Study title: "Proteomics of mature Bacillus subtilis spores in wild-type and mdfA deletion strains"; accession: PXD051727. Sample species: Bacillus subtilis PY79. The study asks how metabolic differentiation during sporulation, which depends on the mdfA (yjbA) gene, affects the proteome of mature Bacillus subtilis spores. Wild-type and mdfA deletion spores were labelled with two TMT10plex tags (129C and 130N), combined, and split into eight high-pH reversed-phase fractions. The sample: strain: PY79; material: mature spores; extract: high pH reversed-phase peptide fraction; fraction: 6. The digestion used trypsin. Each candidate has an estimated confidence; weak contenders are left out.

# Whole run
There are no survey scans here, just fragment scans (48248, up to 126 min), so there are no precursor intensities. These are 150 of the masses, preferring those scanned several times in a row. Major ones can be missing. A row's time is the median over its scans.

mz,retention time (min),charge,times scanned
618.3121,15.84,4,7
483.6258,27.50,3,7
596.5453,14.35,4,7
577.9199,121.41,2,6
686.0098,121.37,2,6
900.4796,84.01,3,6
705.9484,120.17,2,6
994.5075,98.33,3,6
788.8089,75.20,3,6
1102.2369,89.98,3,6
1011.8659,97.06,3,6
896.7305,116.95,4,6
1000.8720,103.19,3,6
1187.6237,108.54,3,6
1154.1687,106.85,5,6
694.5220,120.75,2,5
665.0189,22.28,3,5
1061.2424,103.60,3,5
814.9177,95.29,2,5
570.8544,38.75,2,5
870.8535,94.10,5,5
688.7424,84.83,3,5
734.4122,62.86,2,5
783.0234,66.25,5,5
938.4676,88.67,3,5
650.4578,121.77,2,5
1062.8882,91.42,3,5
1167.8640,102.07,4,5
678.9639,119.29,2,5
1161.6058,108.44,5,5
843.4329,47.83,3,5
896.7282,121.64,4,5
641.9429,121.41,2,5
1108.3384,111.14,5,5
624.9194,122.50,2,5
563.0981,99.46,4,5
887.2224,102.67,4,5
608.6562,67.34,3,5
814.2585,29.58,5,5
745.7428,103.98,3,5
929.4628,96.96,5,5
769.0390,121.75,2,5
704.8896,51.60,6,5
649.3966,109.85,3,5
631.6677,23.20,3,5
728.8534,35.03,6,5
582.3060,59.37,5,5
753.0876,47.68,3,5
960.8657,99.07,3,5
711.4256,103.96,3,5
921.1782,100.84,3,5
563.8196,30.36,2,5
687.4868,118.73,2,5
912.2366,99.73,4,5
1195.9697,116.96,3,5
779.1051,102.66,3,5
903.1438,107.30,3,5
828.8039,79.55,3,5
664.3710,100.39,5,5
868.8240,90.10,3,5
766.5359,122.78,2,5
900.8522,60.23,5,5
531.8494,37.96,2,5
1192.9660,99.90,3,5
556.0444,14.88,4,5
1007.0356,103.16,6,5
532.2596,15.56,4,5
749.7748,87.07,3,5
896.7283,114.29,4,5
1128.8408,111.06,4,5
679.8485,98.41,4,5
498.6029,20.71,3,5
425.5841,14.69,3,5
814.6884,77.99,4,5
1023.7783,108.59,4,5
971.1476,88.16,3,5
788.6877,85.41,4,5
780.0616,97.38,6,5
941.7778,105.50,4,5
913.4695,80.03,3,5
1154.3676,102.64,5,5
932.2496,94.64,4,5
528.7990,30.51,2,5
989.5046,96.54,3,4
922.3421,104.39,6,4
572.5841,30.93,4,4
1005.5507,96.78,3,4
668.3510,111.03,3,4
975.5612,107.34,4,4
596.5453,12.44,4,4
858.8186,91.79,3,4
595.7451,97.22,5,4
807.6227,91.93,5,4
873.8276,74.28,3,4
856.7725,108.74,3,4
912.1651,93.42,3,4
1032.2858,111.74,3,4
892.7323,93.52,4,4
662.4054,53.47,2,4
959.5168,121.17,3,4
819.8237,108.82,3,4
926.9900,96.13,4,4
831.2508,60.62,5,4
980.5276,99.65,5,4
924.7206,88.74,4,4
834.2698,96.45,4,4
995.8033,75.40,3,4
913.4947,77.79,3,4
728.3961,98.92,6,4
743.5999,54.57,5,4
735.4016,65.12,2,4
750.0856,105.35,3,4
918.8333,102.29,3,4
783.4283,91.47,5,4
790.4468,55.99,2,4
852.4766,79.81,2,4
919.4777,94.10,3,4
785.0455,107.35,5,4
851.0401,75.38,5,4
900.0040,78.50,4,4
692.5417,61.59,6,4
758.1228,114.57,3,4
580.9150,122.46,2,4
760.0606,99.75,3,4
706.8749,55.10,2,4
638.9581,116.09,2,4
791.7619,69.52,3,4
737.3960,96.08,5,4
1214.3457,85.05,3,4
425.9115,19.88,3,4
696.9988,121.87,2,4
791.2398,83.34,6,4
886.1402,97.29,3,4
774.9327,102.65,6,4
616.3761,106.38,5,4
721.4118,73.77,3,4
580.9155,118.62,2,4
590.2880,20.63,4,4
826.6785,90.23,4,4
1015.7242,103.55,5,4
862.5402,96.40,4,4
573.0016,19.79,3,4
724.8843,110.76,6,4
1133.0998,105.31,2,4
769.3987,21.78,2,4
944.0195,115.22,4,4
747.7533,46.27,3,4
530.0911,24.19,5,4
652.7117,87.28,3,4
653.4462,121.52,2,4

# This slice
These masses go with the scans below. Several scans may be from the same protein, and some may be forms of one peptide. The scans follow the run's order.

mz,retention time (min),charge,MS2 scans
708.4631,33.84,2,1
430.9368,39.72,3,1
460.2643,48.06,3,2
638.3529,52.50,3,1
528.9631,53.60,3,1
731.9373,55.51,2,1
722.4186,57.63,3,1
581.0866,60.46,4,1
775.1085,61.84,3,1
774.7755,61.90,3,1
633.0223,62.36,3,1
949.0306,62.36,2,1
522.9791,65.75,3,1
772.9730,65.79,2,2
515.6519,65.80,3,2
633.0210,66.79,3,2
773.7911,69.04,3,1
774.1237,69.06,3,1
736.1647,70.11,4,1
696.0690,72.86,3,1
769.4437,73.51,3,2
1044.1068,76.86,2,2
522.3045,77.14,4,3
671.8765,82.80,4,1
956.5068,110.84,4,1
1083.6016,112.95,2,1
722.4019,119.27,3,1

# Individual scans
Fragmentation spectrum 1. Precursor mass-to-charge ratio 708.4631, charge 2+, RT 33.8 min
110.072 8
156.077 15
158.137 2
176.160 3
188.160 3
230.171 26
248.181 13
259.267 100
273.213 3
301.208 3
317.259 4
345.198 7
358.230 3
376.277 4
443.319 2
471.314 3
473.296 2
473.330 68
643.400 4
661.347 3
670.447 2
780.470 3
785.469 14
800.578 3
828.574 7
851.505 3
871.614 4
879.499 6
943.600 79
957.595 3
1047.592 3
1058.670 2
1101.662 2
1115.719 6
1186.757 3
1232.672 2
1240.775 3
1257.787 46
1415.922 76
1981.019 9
Likeliest peptide: [+229.1629]-AGLK[+229.1629]DPK[+229.1629] (confident)
Peaks accounted for: {"376.277": "y1", "473.330": "y2", "1115.719": "y6", "301.208": "b1", "358.230": "b2", "471.314": "b3", "828.574": "b4", "943.600": "b5", "273.213": "a1", "443.319": "a3", "800.578": "a4", "1415.922": "precursor", "643.400": "GLK[+229.1629]D internal", "230.171": "whole tag"}

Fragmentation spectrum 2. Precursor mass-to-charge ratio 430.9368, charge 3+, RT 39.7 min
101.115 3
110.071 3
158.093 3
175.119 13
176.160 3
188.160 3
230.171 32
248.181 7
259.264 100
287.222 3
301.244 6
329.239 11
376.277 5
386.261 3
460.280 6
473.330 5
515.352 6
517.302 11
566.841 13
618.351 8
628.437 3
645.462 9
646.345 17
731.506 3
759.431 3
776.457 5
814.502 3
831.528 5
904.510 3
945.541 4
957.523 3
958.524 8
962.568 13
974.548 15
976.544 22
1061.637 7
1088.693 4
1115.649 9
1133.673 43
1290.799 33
Likeliest peptide: [+229.1629]-VMGELK[+229.1629]R (confident)
Peaks accounted for: {"175.119": "y1", "645.462": "y3", "831.528": "y5", "962.568": "y6", "329.239": "b1", "460.280": "b2", "517.302": "b3", "646.345": "b4", "759.431": "b5", "158.093": "y1-NH3", "515.352": "y2-NH3", "628.437": "y3-NH3", "814.502": "y5-NH3", "945.541": "y6-NH3", "301.244": "a1", "618.351": "a4", "1290.799": "precursor", "230.171": "whole tag"}

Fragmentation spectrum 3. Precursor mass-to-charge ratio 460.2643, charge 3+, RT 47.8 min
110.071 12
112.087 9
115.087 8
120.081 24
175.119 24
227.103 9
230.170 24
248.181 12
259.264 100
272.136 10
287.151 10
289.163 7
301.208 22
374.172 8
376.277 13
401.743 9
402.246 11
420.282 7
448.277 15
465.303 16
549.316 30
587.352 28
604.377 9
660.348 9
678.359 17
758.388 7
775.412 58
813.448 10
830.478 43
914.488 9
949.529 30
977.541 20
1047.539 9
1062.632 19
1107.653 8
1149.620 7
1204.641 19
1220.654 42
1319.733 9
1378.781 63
Likeliest peptide: [+229.1629]-AFRPEFINR (confident)
Peaks accounted for: {"175.119": "y1", "289.163": "y2", "402.246": "y3", "549.316": "y4", "678.359": "y5", "775.412": "y6", "301.208": "b1", "448.277": "b2", "604.377": "b3", "830.478": "b5", "977.541": "b6", "272.136": "y2-NH3", "660.348": "y5-H2O", "758.388": "y6-NH3", "914.488": "y7-NH3", "587.352": "b3-NH3", "813.448": "b5-NH3", "420.282": "a2", "1378.781": "precursor", "227.103": "PE internal", "374.172": "PEF internal", "112.087": "Imm-R-NH3", "120.081": "Imm-F", "230.170": "whole tag"}

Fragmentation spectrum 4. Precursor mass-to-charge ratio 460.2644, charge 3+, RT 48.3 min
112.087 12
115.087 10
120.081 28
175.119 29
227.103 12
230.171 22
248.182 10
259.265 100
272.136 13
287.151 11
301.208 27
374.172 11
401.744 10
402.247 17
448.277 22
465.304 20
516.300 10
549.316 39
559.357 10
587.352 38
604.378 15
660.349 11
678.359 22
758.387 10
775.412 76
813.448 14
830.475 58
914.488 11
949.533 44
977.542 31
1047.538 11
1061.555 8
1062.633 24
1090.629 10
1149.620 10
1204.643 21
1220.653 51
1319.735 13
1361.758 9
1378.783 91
Same precursor as scan 3. Recurring here: that scan's b3, b5, b6, y1, y3, y4, y5 and y6.
Likeliest peptide: [+229.1629]-AFRPEFINR (confident)
Peaks accounted for: {"175.119": "y1", "402.247": "y3", "549.316": "y4", "678.359": "y5", "775.412": "y6", "301.208": "b1", "448.277": "b2", "604.378": "b3", "830.475": "b5", "977.542": "b6", "1090.629": "b7", "272.136": "y2-NH3", "660.349": "y5-H2O", "758.387": "y6-NH3", "914.488": "y7-NH3", "1061.555": "y8-NH3", "587.352": "b3-NH3", "813.448": "b5-NH3", "1062.633": "a7", "1378.783": "precursor", "227.103": "PE internal", "374.172": "PEF internal", "112.087": "Imm-R-NH3", "120.081": "Imm-F", "230.171": "whole tag"}

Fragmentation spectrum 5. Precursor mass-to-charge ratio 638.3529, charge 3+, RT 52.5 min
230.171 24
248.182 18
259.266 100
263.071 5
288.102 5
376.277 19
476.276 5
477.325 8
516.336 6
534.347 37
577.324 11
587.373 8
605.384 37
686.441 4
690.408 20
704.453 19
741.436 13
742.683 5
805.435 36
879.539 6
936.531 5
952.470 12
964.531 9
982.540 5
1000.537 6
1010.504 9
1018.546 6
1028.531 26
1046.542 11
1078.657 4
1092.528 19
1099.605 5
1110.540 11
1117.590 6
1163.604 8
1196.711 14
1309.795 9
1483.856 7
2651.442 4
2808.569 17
Likeliest peptide: [+229.1629]-VM[+15.9949]TLDM[+15.9949]GTVVAGTK[+229.1629] (confident)
Peaks accounted for: {"376.277": "y1", "477.325": "y2", "534.347": "y3", "605.384": "y4", "704.453": "y5", "476.276": "b2", "577.324": "b3", "690.408": "b4", "805.435": "b5", "952.470": "b6", "1110.540": "b8", "516.336": "y3-H2O", "587.373": "y4-H2O", "686.441": "y5-H2O", "741.436": "b5-CH4SO", "1046.542": "b8-CH4SO", "1092.528": "b8-H2O", "263.071": "DM[+15.9949] internal", "230.171": "whole tag"}

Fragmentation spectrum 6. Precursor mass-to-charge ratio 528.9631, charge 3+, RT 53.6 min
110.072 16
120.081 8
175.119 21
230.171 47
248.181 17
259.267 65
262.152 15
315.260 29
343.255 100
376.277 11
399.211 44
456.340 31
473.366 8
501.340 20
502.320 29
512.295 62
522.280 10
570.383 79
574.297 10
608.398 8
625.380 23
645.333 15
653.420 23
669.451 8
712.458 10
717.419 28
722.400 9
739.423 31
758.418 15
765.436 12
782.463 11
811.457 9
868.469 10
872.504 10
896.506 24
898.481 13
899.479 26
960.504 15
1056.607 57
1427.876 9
Likeliest peptide: [+229.1629]-LLNM[+15.9949]ENILHSR (confident)
Peaks accounted for: {"175.119": "y1", "262.152": "y2", "399.211": "y3", "512.295": "y4", "625.380": "y5", "739.423": "y6", "868.469": "y7", "343.255": "b1", "456.340": "b2", "570.383": "b3", "717.419": "b4", "960.504": "b6", "722.400": "y6-NH3", "653.420": "b4-CH4SO", "782.463": "b5-CH4SO", "896.506": "b6-CH4SO", "315.260": "a1", "110.072": "Imm-H", "230.171": "whole tag"}

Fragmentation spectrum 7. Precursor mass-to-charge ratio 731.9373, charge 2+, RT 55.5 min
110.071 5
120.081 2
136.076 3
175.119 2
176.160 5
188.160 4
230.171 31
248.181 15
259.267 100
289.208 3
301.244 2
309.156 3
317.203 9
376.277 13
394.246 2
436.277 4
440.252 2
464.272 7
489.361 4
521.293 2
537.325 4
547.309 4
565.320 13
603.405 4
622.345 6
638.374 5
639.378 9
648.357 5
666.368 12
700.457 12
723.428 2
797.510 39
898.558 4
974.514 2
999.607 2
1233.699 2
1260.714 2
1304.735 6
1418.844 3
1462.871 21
Likeliest peptide: [+229.1629]-SFTTPPNLK[+229.1629] (confident)
Peaks accounted for: {"376.277": "y1", "489.361": "y2", "603.405": "y3", "700.457": "y4", "797.510": "y5", "898.558": "y6", "999.607": "y7", "317.203": "b1", "464.272": "b2", "565.320": "b3", "666.368": "b4", "974.514": "b7", "547.309": "b3-H2O", "648.357": "b4-H2O", "289.208": "a1", "436.277": "a2", "537.325": "a3", "638.374": "a4", "723.428": "precursor-NH3^2", "1462.871": "precursor", "309.156": "PPN internal", "120.081": "Imm-F", "230.171": "whole tag"}

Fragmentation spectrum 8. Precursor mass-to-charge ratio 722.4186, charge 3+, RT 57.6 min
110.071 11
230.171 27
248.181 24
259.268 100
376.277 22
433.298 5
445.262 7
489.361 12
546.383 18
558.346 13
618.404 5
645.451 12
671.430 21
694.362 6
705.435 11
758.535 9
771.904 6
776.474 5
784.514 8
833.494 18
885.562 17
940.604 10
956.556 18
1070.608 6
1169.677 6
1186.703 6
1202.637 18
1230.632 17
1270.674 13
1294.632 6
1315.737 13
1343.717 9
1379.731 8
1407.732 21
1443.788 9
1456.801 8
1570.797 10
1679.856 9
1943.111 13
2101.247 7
Likeliest peptide: [+229.1629]-NTILIM[+15.9949]TSNVGASELK[+229.1629] (probable)
Peaks accounted for: {"376.277": "y1", "489.361": "y2", "618.404": "y3", "705.435": "y4", "776.474": "y5", "833.494": "y6", "445.262": "b2", "558.346": "b3", "671.430": "b4", "784.514": "b5", "1169.677": "b9-CH4SO", "1443.788": "b12-NH3", "230.171": "whole tag"}

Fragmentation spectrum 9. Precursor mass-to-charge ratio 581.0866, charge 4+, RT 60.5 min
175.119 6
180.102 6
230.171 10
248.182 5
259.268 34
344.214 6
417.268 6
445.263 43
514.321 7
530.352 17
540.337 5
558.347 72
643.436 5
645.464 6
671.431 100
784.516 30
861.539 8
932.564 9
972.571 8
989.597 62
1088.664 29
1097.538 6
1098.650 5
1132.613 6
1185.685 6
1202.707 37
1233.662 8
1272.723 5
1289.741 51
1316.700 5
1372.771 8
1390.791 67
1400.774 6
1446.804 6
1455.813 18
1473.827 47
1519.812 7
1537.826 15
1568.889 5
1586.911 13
Compared with scan 8, this peptide measures about 156.08 Da heavier. The peaks in common include that scan's b2, b3, b4 and b5. Moved by the same mass: that scan's y6 to 989.597 (y7 here).
Likeliest peptide: [+229.1629]-NTILIM[+15.9949]TSNVGASELK[+229.1629]R (confident)
Peaks accounted for: {"175.119": "y1", "645.464": "y3", "861.539": "y5", "989.597": "y7", "1088.664": "y8", "1202.707": "y9", "1289.741": "y10", "1390.791": "y11", "1537.826": "y12", "344.214": "b1", "445.263": "b2", "558.347": "b3", "671.431": "b4", "784.516": "b5", "972.571": "y7-NH3", "1185.685": "y9-NH3", "1272.723": "y10-NH3", "1372.771": "y11-H2O", "1473.827": "y12-CH4SO", "1519.812": "y12-H2O", "1586.911": "y13-CH4SO", "540.337": "b3-H2O", "417.268": "a2", "530.352": "a3", "643.436": "a4", "230.171": "whole tag"}

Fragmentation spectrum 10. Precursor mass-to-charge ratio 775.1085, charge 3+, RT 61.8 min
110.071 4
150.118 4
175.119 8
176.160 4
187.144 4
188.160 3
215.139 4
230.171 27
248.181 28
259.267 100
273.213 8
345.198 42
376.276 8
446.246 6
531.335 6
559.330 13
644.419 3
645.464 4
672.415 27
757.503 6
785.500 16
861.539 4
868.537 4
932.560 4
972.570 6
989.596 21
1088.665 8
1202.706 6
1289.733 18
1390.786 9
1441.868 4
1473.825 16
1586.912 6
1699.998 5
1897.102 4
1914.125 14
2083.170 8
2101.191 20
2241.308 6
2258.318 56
Likeliest peptide: [+229.1629]-N[+0.9840]TILIM[+15.9949]TSNVGASELK[+229.1629]R with an M+1 precursor (probable)
Peaks accounted for: {"175.119": "y1", "645.464": "y3", "861.539": "y5", "989.596": "y7", "1088.665": "y8", "1202.706": "y9", "1289.733": "y10", "1390.786": "y11", "345.198": "b1", "446.246": "b2", "559.330": "b3", "672.415": "b4", "785.500": "b5", "972.570": "y7-NH3", "1473.825": "y12-CH4SO", "1586.912": "y13-CH4SO", "1699.998": "y14-CH4SO", "1914.125": "y16-CH4SO", "868.537": "b6-CH4SO", "531.335": "a3", "644.419": "a4", "757.503": "a5", "230.171": "whole tag"}

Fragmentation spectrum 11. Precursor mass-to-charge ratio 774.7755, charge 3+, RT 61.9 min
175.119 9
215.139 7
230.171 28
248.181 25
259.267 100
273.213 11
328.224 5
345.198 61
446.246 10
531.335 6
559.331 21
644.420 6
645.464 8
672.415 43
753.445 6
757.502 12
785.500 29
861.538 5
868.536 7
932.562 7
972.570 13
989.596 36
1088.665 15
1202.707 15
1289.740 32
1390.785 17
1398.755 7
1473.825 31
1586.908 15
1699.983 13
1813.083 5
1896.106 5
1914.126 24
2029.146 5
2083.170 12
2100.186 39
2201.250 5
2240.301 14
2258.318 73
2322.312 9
Against scan 9, the neutral mass is about 0.99 Da heavier. Shared peaks include scan 9's y1, y3, y5, y7, y8, y9, y10 and y11. Shifted by that mass: scan 9's b1 to 345.198, b2 to 446.246, b3 to 559.331, b4 to 672.415, b5 to 785.500.
Likeliest peptide: [+229.1629]-N[+0.9840]TILIM[+15.9949]TSNVGASELK[+229.1629]R (confident)
Peaks accounted for: {"175.119": "y1", "645.464": "y3", "861.538": "y5", "989.596": "y7", "1088.665": "y8", "1202.707": "y9", "1289.740": "y10", "1390.785": "y11", "345.198": "b1", "446.246": "b2", "559.331": "b3", "672.415": "b4", "785.500": "b5", "972.570": "y7-NH3", "1473.825": "y12-CH4SO", "1586.908": "y13-CH4SO", "1813.083": "y15-CH4SO", "1914.126": "y16-CH4SO", "868.536": "b6-CH4SO", "531.335": "a3", "644.420": "a4", "757.502": "a5", "753.445": "precursor-CH4SO^3", "2322.312": "precursor", "215.139": "TI internal", "328.224": "TIL internal", "230.171": "whole tag"}

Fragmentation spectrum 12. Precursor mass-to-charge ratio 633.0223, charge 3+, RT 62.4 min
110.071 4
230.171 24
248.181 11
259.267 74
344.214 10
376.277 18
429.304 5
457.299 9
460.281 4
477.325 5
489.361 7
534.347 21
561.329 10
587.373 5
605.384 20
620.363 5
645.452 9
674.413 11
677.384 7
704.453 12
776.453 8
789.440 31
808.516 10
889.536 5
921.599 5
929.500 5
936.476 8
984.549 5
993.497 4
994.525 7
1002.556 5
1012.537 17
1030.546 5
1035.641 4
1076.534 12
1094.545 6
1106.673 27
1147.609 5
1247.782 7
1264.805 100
Relative to scan 5, the neutral mass is about 15.99 Da lighter. The peaks in common include scan 5's y1, y2, y3, y4 and y5. Shifted by that mass: that scan's b2 to 460.281, b3 to 561.329, b4 to 674.413, b5 to 789.440, b6 to 936.476.
Likeliest peptide: [+229.1629]-VMTLDM[+15.9949]GTVVAGTK[+229.1629] (confident)
Peaks accounted for: {"376.277": "y1", "477.325": "y2", "534.347": "y3", "605.384": "y4", "704.453": "y5", "460.281": "b2", "561.329": "b3", "674.413": "b4", "789.440": "b5", "936.476": "b6", "993.497": "b7", "1094.545": "b8", "587.373": "y4-H2O", "344.214": "y5-NH3^2", "929.500": "b7-CH4SO", "1030.546": "b8-CH4SO", "1076.534": "b8-H2O", "230.171": "whole tag"}
Further peaks fit a co-eluting peptide: [+229.1629]-NLYGVLK[+229.1629] [z=2] - b2 457.299, y2 489.361, b3 620.363, y4 645.452, b4 677.384, b5 776.453, y5 808.516, b6 889.536, y6 921.599

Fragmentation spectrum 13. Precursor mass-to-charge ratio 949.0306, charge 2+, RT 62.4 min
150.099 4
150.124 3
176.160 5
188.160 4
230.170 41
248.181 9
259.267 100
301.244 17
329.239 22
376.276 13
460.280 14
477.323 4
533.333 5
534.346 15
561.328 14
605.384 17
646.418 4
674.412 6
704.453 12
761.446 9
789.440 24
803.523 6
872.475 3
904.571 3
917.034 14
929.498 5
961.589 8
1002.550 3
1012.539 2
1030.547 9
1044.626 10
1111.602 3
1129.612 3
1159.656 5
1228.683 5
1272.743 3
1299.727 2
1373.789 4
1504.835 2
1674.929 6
Same neutral mass as scan 12, in a different charge state and at about the same time. Shared peaks include scan 12's b3, b4, b5, y1, y2, y3, y4 and y5.
Likeliest peptide: [+229.1629]-VMTLDM[+15.9949]GTVVAGTK[+229.1629] (confident)
Peaks accounted for: {"376.276": "y1", "477.323": "y2", "534.346": "y3", "605.384": "y4", "704.453": "y5", "803.523": "y6", "904.571": "y7", "961.589": "y8", "329.239": "b1", "460.280": "b2", "561.328": "b3", "674.412": "b4", "789.440": "b5", "1044.626": "y9-CH4SO", "1159.656": "y10-CH4SO", "1272.743": "y11-CH4SO", "1373.789": "y12-CH4SO", "1504.835": "y13-CH4SO", "872.475": "b6-CH4SO", "929.498": "b7-CH4SO", "1030.547": "b8-CH4SO", "1129.612": "b9-CH4SO", "1228.683": "b10-CH4SO", "1299.727": "b11-CH4SO", "301.244": "a1", "533.333": "a3", "646.418": "a4", "761.446": "a5", "917.034": "precursor-CH4SO^2", "230.170": "whole tag"}

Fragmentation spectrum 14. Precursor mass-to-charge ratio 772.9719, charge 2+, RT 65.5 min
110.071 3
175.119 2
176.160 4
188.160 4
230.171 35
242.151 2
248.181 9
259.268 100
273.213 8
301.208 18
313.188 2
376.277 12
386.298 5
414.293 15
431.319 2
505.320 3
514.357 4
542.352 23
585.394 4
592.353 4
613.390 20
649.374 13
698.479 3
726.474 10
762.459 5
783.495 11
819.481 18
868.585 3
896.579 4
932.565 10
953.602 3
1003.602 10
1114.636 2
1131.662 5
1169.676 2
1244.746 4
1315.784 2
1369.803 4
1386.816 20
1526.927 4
Likeliest peptide: [+229.1629]-ALQALGLGSEK[+229.1629] (confident)
Peaks accounted for: {"376.277": "y1", "505.320": "y2", "592.353": "y3", "649.374": "y4", "762.459": "y5", "819.481": "y6", "932.565": "y7", "1003.602": "y8", "1131.662": "y9", "1244.746": "y10", "301.208": "b1", "414.293": "b2", "542.352": "b3", "613.390": "b4", "726.474": "b5", "783.495": "b6", "896.579": "b7", "953.602": "b8", "1169.676": "b10", "1114.636": "y9-NH3", "273.213": "a1", "386.298": "a2", "514.357": "a3", "585.394": "a4", "698.479": "a5", "868.585": "a7", "242.151": "LQ internal", "313.188": "LQA internal", "230.171": "whole tag"}

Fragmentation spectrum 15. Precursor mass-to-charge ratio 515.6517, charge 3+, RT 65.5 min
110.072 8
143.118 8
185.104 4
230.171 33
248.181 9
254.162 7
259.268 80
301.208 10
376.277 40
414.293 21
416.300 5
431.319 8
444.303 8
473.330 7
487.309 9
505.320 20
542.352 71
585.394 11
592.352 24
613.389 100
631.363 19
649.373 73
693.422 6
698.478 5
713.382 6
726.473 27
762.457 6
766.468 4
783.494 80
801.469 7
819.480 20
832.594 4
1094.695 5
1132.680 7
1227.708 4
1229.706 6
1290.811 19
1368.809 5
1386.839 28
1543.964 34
Same neutral mass as scan 14, in a different charge state and at about the same time. Recurring here: scan 14's b5, b6, y1, y2, y3, y4, y5 and y6.
Likeliest peptide: [+229.1629]-ALQALGLGSEK[+229.1629] (confident)
Peaks accounted for: {"376.277": "y1", "505.320": "y2", "592.352": "y3", "649.373": "y4", "762.457": "y5", "819.480": "y6", "301.208": "b1", "414.293": "b2", "542.352": "b3", "613.389": "b4", "726.473": "b5", "783.494": "b6", "487.309": "y2-H2O", "631.363": "y4-H2O", "801.469": "y6-H2O", "1227.708": "y10-NH3", "766.468": "b6-NH3", "585.394": "a4", "698.478": "a5", "230.171": "whole tag"}

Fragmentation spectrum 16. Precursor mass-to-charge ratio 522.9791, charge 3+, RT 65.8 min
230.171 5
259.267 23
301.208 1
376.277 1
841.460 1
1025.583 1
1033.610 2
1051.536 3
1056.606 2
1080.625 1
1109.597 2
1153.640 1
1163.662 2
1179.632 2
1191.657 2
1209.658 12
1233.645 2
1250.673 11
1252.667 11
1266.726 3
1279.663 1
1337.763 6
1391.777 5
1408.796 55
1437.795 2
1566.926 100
Likeliest peptide: [+229.1629]-ALQALGLGSEK[+229.1629] and a sodium ion in place of a proton (+21.982 Da), position not fixed by the fragments (possible)
Peaks accounted for: {"376.277": "y1", "841.460": "y6", "1025.583": "y8", "1153.640": "y9", "1266.726": "y10", "301.208": "b1", "1191.657": "b10", "1163.662": "a10", "1566.926": "precursor", "230.171": "whole tag"}

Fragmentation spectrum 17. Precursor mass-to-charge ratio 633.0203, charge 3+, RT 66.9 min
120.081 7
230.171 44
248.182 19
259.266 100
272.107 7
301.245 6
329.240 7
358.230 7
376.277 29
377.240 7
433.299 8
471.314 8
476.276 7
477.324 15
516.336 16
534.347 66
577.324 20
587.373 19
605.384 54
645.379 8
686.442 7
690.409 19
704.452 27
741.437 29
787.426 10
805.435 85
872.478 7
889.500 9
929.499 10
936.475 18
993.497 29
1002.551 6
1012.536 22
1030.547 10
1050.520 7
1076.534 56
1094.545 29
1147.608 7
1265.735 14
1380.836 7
Same precursor as scan 12, but 5 min later. A modification may sit on another residue here, which would move the fragments between the two sites. Shared peaks include scan 12's b6, b7, b8, y1, y2, y3, y4 and y5.
Likeliest peptide: [+229.1629]-VM[+15.9949]TLDMGTVVAGTK[+229.1629] (confident)
Peaks accounted for: {"376.277": "y1", "477.324": "y2", "534.347": "y3", "605.384": "y4", "704.452": "y5", "329.240": "b1", "476.276": "b2", "577.324": "b3", "690.409": "b4", "805.435": "b5", "936.475": "b6", "993.497": "b7", "1094.545": "b8", "516.336": "y3-H2O", "587.373": "y4-H2O", "686.442": "y5-H2O", "741.437": "b5-CH4SO", "787.426": "b5-H2O", "872.478": "b6-CH4SO", "929.499": "b7-CH4SO", "1030.547": "b8-CH4SO", "1076.534": "b8-H2O", "301.245": "a1", "230.171": "whole tag"}

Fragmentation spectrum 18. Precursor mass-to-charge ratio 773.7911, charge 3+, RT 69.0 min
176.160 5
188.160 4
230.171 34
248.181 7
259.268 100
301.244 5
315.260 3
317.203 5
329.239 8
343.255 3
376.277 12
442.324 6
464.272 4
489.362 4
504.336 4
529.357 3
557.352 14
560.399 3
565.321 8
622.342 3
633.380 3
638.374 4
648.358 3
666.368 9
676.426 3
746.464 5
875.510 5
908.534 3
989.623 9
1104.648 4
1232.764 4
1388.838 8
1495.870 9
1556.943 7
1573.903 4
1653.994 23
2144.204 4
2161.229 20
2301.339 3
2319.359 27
Relative to scan 7, the neutral mass is about 856.49 Da heavier. Shared peaks include scan 7's b1, b2, b3, b4 and y1. Moved by the same mass: that scan's y4 to 1556.943 (y9 here), y5 to 1653.994 (y10 here).
Likeliest peptide: [+229.1629]-SFTTPPNLK[+229.1629]ELEQK[+229.1629] (confident)
Peaks accounted for: {"376.277": "y1", "504.336": "y2", "633.380": "y3", "746.464": "y4", "875.510": "y5", "1232.764": "y6", "1556.943": "y9", "1653.994": "y10", "317.203": "b1", "464.272": "b2", "565.321": "b3", "666.368": "b4", "1573.903": "b10", "648.358": "b4-H2O", "638.374": "a4", "2319.359": "precursor", "230.171": "whole tag"}

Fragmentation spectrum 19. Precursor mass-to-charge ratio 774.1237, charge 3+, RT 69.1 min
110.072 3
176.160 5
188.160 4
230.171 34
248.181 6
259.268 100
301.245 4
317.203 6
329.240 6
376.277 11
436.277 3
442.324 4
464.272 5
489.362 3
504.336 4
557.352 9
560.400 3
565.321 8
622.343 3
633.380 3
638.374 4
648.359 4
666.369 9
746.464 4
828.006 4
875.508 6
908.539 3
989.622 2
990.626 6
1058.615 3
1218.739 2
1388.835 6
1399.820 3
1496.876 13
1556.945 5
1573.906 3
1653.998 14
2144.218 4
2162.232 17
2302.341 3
Likeliest peptide: [+229.1629]-SFTTPPNLK[+229.1629]ELEQK[+229.1629] with an M+1 precursor (confident)
Peaks accounted for: {"376.277": "y1", "504.336": "y2", "633.380": "y3", "746.464": "y4", "875.508": "y5", "1556.945": "y9", "1653.998": "y10", "317.203": "b1", "464.272": "b2", "565.321": "b3", "666.369": "b4", "1573.906": "b10", "648.359": "b4-H2O", "436.277": "a2", "638.374": "a4", "908.539": "PPNLK[+229.1629]E internal", "230.171": "whole tag"}

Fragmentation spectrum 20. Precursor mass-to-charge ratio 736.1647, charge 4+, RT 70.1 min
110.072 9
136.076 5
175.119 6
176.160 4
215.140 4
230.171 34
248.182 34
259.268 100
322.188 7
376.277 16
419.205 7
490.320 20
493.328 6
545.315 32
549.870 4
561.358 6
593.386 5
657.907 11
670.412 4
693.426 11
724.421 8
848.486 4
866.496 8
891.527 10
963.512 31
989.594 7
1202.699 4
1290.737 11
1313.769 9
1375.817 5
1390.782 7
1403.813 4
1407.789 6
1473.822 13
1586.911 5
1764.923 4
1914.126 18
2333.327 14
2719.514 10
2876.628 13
Likeliest peptide: [+229.1629]-TVDFRN[+0.9840]TILIM[+15.9949]TSNVGASELK[+229.1629]R with an M+1 precursor (probable)
Peaks accounted for: {"175.119": "y1", "989.594": "y7", "1202.699": "y9", "1390.782": "y11", "545.315": "b3", "848.486": "b5", "963.512": "b6", "1290.737": "b9", "1403.813": "b10", "1473.822": "y12-CH4SO", "1586.911": "y13-CH4SO", "1914.126": "y16-CH4SO", "1375.817": "a10", "419.205": "DFR internal", "230.171": "whole tag"}

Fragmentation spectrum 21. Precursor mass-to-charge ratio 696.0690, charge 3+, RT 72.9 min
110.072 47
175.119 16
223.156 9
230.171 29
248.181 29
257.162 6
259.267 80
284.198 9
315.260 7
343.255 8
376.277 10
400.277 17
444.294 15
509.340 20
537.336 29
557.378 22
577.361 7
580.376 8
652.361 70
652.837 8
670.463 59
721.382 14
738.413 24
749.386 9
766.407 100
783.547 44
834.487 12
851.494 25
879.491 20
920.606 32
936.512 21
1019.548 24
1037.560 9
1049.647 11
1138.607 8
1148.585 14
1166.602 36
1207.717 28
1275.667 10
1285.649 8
Likeliest peptide: [+229.1629]-LGHN[+0.9840]NIGTEHILLGLVR (probable)
Peaks accounted for: {"175.119": "y1", "444.294": "y4", "557.378": "y5", "670.463": "y6", "783.547": "y7", "920.606": "y8", "1049.647": "y9", "1207.717": "y11", "343.255": "b1", "400.277": "b2", "537.336": "b3", "652.361": "b4", "766.407": "b5", "879.491": "b6", "936.512": "b7", "1037.560": "b8", "1166.602": "b9", "257.162": "y2-NH3", "749.386": "b5-NH3", "1019.548": "b8-H2O", "1148.585": "b9-H2O", "1285.649": "b10-H2O", "315.260": "a1", "509.340": "a3", "738.413": "a5", "851.494": "a6", "1138.607": "a9", "284.198": "LLG internal", "110.072": "Imm-H", "230.171": "whole tag"}

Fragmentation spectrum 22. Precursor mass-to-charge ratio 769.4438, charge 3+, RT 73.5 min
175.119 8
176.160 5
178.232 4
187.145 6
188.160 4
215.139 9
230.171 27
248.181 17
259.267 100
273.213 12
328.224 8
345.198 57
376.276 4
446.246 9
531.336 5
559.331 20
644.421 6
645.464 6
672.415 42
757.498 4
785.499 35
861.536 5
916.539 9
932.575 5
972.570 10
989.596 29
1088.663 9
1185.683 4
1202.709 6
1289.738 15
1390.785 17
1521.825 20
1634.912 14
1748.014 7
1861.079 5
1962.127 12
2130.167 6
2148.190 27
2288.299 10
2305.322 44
Against scan 11, the neutral mass is about 16.00 Da lighter. The peaks in common include that scan's y1, y3, y5, y7, y8, y9, y10 and y11.
Likeliest peptide: [+229.1629]-N[+0.9840]TILIMTSNVGASELK[+229.1629]R (confident)
Peaks accounted for: {"175.119": "y1", "645.464": "y3", "861.536": "y5", "932.575": "y6", "989.596": "y7", "1088.663": "y8", "1202.709": "y9", "1289.738": "y10", "1390.785": "y11", "1521.825": "y12", "1634.912": "y13", "1861.079": "y15", "1962.127": "y16", "345.198": "b1", "446.246": "b2", "559.331": "b3", "672.415": "b4", "785.499": "b5", "916.539": "b6", "972.570": "y7-NH3", "1185.683": "y9-NH3", "531.336": "a3", "644.421": "a4", "757.498": "a5", "187.145": "TI-CO internal", "215.139": "TI internal", "328.224": "TIL internal", "230.171": "whole tag"}

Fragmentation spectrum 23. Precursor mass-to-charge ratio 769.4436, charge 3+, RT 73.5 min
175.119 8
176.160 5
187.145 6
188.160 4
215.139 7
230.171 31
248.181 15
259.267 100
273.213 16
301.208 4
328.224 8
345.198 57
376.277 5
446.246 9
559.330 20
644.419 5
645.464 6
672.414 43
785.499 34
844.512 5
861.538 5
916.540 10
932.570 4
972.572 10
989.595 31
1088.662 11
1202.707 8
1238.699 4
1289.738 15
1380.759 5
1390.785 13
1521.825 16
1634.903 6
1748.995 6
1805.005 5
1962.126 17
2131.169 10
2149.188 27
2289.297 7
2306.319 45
The same precursor as scan 22 and at about the same time. Recurring here: scan 22's y7, y8, y9, y10, y11, y12, y13 and y16.
Likeliest peptide: [+229.1629]-N[+0.9840]TILIMTSNVGASELK[+229.1629]R (confident)
Peaks accounted for: {"175.119": "y1", "645.464": "y3", "861.538": "y5", "932.570": "y6", "989.595": "y7", "1088.662": "y8", "1202.707": "y9", "1289.738": "y10", "1390.785": "y11", "1521.825": "y12", "1634.903": "y13", "1962.126": "y16", "345.198": "b1", "446.246": "b2", "559.330": "b3", "672.414": "b4", "785.499": "b5", "916.540": "b6", "844.512": "y5-NH3", "972.572": "y7-NH3", "644.419": "a4", "2306.319": "precursor", "187.145": "TI-CO internal", "215.139": "TI internal", "328.224": "TIL internal", "230.171": "whole tag"}

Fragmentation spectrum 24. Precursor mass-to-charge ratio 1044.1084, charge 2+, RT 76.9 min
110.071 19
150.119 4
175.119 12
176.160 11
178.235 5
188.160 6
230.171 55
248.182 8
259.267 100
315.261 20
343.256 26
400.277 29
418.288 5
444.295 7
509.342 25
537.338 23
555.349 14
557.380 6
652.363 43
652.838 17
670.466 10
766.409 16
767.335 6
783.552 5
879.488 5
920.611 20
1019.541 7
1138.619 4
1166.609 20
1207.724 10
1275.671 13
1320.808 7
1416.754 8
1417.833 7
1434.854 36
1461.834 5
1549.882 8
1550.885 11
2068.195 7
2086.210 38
Likeliest peptide: [+229.1629]-LGHN[+0.9840]NIGTEHILLGLVR with an M+1 precursor (probable)
Peaks accounted for: {"175.119": "y1", "444.295": "y4", "557.380": "y5", "670.466": "y6", "783.552": "y7", "920.611": "y8", "1207.724": "y11", "1320.808": "y12", "1434.854": "y13", "1549.882": "y14", "343.256": "b1", "400.277": "b2", "537.338": "b3", "652.363": "b4", "766.409": "b5", "879.488": "b6", "1166.609": "b9", "1416.754": "b11", "1417.833": "y13-NH3", "315.261": "a1", "509.342": "a3", "1138.619": "a9", "2086.210": "precursor", "110.071": "Imm-H", "230.171": "whole tag", "1550.885": "y14 isotope"}

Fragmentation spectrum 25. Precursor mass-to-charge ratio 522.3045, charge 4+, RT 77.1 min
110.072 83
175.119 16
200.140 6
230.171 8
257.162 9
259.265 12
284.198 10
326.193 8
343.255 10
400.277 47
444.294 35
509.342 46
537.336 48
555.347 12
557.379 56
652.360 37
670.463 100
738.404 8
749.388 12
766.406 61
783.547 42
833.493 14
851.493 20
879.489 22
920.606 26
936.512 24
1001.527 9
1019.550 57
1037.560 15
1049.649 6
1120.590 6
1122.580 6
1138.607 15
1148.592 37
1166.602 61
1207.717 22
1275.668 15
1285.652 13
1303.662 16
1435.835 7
Same neutral mass as scan 21, at another charge, but 4 min later. Recurring here: scan 21's y1, y4, y5, y6, y7, y8, y9 and y11.
Likeliest peptide: [+229.1629]-LGHN[+0.9840]NIGTEHILLGLVR (possible); alternatively [+229.1629]-LGHNN[+0.9840]IGTEHILLGLVR (possible)
Peaks accounted for under the best match: {"175.119": "y1", "444.294": "y4", "557.379": "y5", "670.463": "y6", "783.547": "y7", "920.606": "y8", "1049.649": "y9", "1207.717": "y11", "343.255": "b1", "400.277": "b2", "537.336": "b3", "652.360": "b4", "766.406": "b5", "879.489": "b6", "936.512": "b7", "1037.560": "b8", "1166.602": "b9", "1303.662": "b10", "257.162": "y2-NH3", "1019.550": "b8-H2O", "1148.592": "b9-H2O", "1285.652": "b10-H2O", "509.342": "a3", "851.493": "a6", "1138.607": "a9", "1275.668": "a10", "284.198": "LLG internal", "110.072": "Imm-H", "230.171": "whole tag"}

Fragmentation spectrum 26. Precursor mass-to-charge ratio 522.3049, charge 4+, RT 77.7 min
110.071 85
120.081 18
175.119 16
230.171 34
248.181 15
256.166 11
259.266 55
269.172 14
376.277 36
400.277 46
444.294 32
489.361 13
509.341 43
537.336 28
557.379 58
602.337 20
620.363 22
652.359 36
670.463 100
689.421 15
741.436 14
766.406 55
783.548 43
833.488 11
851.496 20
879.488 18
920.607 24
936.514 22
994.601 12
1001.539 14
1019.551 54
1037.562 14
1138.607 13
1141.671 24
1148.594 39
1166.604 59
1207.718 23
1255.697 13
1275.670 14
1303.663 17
The same neutral mass as scan 21, at another charge, but 5 min later. Recurring here: scan 21's b9, y1, y4, y5, y6, y7, y8 and y11.
Likeliest peptide: [+229.1629]-LGHN[+0.9840]NIGTEHILLGLVR (probable); alternatively [+229.1629]-LGHNN[+0.9840]IGTEHILLGLVR (unlikely)
Peaks accounted for under the best match: {"175.119": "y1", "444.294": "y4", "557.379": "y5", "670.463": "y6", "783.548": "y7", "920.607": "y8", "1207.718": "y11", "400.277": "b2", "537.336": "b3", "269.172": "b3^2", "652.359": "b4", "766.406": "b5", "879.488": "b6", "936.514": "b7", "1037.562": "b8", "1166.604": "b9", "1303.663": "b10", "1019.551": "b8-H2O", "1148.594": "b9-H2O", "509.341": "a3", "851.496": "a6", "1138.607": "a9", "1275.670": "a10", "110.071": "Imm-H", "230.171": "whole tag"}

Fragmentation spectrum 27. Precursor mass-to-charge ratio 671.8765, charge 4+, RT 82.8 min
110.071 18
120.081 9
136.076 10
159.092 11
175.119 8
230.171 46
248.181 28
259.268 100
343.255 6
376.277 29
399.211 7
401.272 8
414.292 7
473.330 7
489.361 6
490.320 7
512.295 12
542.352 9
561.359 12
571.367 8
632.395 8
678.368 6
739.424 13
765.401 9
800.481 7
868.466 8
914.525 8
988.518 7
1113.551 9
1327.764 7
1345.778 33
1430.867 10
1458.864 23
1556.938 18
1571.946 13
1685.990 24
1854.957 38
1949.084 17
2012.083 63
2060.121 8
Relative to scan 6, this peptide measures about 1099.61 Da heavier. The peaks in common include scan 6's b1, y1, y3, y4, y6 and y7. Shifted by that mass: scan 6's b6 to 2060.121 (b14 here).
Likeliest peptide: [+229.1629]-IAQTETDK[+229.1629]LLNMENILHSR (confident)
Peaks accounted for: {"175.119": "y1", "399.211": "y3", "512.295": "y4", "739.424": "y6", "868.466": "y7", "1113.551": "y9", "343.255": "b1", "414.292": "b2", "542.352": "b3", "988.518": "b7", "1345.778": "b8", "1458.864": "b9", "1571.946": "b10", "1685.990": "b11", "2060.121": "b14", "1327.764": "b8-H2O", "1430.867": "a9", "110.071": "Imm-H", "230.171": "whole tag"}

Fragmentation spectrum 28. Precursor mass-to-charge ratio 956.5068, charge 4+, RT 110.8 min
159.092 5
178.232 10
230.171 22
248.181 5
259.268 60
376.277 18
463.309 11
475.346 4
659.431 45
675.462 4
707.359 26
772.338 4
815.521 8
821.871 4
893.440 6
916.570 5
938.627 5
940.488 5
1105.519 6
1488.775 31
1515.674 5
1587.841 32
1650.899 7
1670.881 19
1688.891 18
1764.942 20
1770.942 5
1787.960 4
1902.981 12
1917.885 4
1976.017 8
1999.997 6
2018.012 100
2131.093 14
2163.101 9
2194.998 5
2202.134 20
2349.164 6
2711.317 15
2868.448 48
Likeliest peptide: [+229.1629]-EK[+229.1629]QGQENSEVTVDDIAM[+15.9949]VVSSWTGVPVSK[+229.1629] (confident)
Peaks accounted for: {"376.277": "y1", "463.309": "y2", "659.431": "y4", "815.521": "y6", "916.570": "y7", "1488.775": "b9", "1587.841": "b10", "1688.891": "b11", "1787.960": "b12", "1902.981": "b13", "2018.012": "b14", "2131.093": "b15", "2202.134": "b16", "2349.164": "b17", "1670.881": "b11-H2O", "1770.942": "b12-NH3", "1999.997": "b14-H2O", "159.092": "Imm-W", "230.171": "whole tag"}

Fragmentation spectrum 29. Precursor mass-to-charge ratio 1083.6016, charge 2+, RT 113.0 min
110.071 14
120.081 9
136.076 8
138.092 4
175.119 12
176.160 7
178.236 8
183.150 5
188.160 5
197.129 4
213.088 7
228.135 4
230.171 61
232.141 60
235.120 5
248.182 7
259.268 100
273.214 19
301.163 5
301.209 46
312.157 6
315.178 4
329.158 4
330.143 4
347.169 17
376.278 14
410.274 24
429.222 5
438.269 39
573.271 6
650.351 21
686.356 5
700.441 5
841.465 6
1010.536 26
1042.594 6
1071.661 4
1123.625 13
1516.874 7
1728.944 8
Likeliest peptide: [+229.1629]-AHPDVFNILLQVLEDGR with an M+1 precursor (confident)
Peaks accounted for: {"175.119": "y1", "232.141": "y2", "347.169": "y3", "1042.594": "y9", "301.209": "b1", "438.269": "b2", "650.351": "b4", "1010.536": "b7", "1123.625": "b8", "329.158": "y3-H2O", "330.143": "y3-NH3", "273.214": "a1", "410.274": "a2", "213.088": "PD internal", "228.135": "NI internal", "235.120": "HP internal", "312.157": "PDV internal", "573.271": "PDVFN internal", "686.356": "PDVFNI internal", "110.071": "Imm-H", "120.081": "Imm-F", "230.171": "whole tag"}

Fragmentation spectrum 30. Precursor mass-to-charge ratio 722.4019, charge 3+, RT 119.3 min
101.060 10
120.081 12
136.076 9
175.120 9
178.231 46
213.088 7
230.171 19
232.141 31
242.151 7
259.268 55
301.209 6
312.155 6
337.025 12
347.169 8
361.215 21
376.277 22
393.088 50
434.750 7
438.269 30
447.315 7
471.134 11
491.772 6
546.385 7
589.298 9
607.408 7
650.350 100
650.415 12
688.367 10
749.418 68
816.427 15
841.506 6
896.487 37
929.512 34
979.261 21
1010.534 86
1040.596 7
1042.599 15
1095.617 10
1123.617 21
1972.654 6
Likeliest peptide: [+229.1629]-AHPDVFNILLQVLEDGR (confident)
Peaks accounted for: {"175.120": "y1", "232.141": "y2", "347.169": "y3", "589.298": "y5", "688.367": "y6", "816.427": "y7", "929.512": "y8", "1042.599": "y9", "301.209": "b1", "438.269": "b2", "650.350": "b4", "749.418": "b5", "896.487": "b6", "1010.534": "b7", "1123.617": "b8", "1095.617": "a8", "213.088": "PD internal", "242.151": "LQ internal", "312.155": "PDV internal", "120.081": "Imm-F", "230.171": "whole tag"}

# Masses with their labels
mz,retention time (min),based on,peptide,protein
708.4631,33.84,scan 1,[+229.1629]-AGLK[+229.1629]DPK[+229.1629],clpC
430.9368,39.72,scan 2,[+229.1629]-VMGELK[+229.1629]R,clpC
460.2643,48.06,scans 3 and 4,[+229.1629]-AFRPEFINR,clpC
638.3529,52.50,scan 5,[+229.1629]-VM[+15.9949]TLDM[+15.9949]GTVVAGTK[+229.1629],clpC
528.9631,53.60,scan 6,[+229.1629]-LLNM[+15.9949]ENILHSR,clpC
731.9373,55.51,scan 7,[+229.1629]-SFTTPPNLK[+229.1629],clpC
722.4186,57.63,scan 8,[+229.1629]-NTILIM[+15.9949]TSNVGASELK[+229.1629],clpC
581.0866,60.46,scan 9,[+229.1629]-NTILIM[+15.9949]TSNVGASELK[+229.1629]R,clpC
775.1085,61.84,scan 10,[+229.1629]-N[+0.9840]TILIM[+15.9949]TSNVGASELK[+229.1629]R with an M+1 precursor,clpC
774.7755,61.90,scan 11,[+229.1629]-N[+0.9840]TILIM[+15.9949]TSNVGASELK[+229.1629]R,clpC
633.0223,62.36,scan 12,[+229.1629]-VMTLDM[+15.9949]GTVVAGTK[+229.1629],clpC
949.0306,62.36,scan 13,[+229.1629]-VMTLDM[+15.9949]GTVVAGTK[+229.1629],clpC
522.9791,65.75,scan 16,[+229.1629]-ALQALGLGSEK[+229.1629] with a sodium ion in place of a proton (+21.982 Da); the site is not settled (only a guess),"clpC, if the peptide is right"
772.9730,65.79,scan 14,[+229.1629]-ALQALGLGSEK[+229.1629],clpC
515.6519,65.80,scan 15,[+229.1629]-ALQALGLGSEK[+229.1629],clpC
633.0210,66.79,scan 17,[+229.1629]-VM[+15.9949]TLDMGTVVAGTK[+229.1629],clpC
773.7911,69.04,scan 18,[+229.1629]-SFTTPPNLK[+229.1629]ELEQK[+229.1629],clpC
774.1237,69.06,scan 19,[+229.1629]-SFTTPPNLK[+229.1629]ELEQK[+229.1629] with an M+1 precursor,clpC
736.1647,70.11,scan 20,[+229.1629]-TVDFRN[+0.9840]TILIM[+15.9949]TSNVGASELK[+229.1629]R with an M+1 precursor,clpC
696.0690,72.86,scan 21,[+229.1629]-LGHN[+0.9840]NIGTEHILLGLVR,clpC
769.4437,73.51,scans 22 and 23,[+229.1629]-N[+0.9840]TILIMTSNVGASELK[+229.1629]R,clpC
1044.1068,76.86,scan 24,[+229.1629]-LGHN[+0.9840]NIGTEHILLGLVR with an M+1 precursor,clpC
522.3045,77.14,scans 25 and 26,[+229.1629]-LGHN[+0.9840]NIGTEHILLGLVR (site uncertain),clpC
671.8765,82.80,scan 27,[+229.1629]-IAQTETDK[+229.1629]LLNMENILHSR,clpC
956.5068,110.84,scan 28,[+229.1629]-EK[+229.1629]QGQENSEVTVDDIAM[+15.9949]VVSSWTGVPVSK[+229.1629],clpC
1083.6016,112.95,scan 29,[+229.1629]-AHPDVFNILLQVLEDGR with an M+1 precursor,clpC
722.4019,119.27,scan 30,[+229.1629]-AHPDVFNILLQVLEDGR,clpC

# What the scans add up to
- Scans 1, 2, 3, 4, 5, 6, 7, 8, 9, 10, 11, 12, 13, 14, 15, 17, 18, 19, 20, 21, 22, 23, 24, 25, 26, 27, 28, 29 and 30: 15 peptides of Negative regulator of genetic competence ClpC/MecB (clpC, P37571). These scans cover residues 24-40, 49-59, 239-252, 406-419, 462-509, 529-535, 622-638, 646-667 and 689-704 of its 810 residues. Scan 16 may belong here too.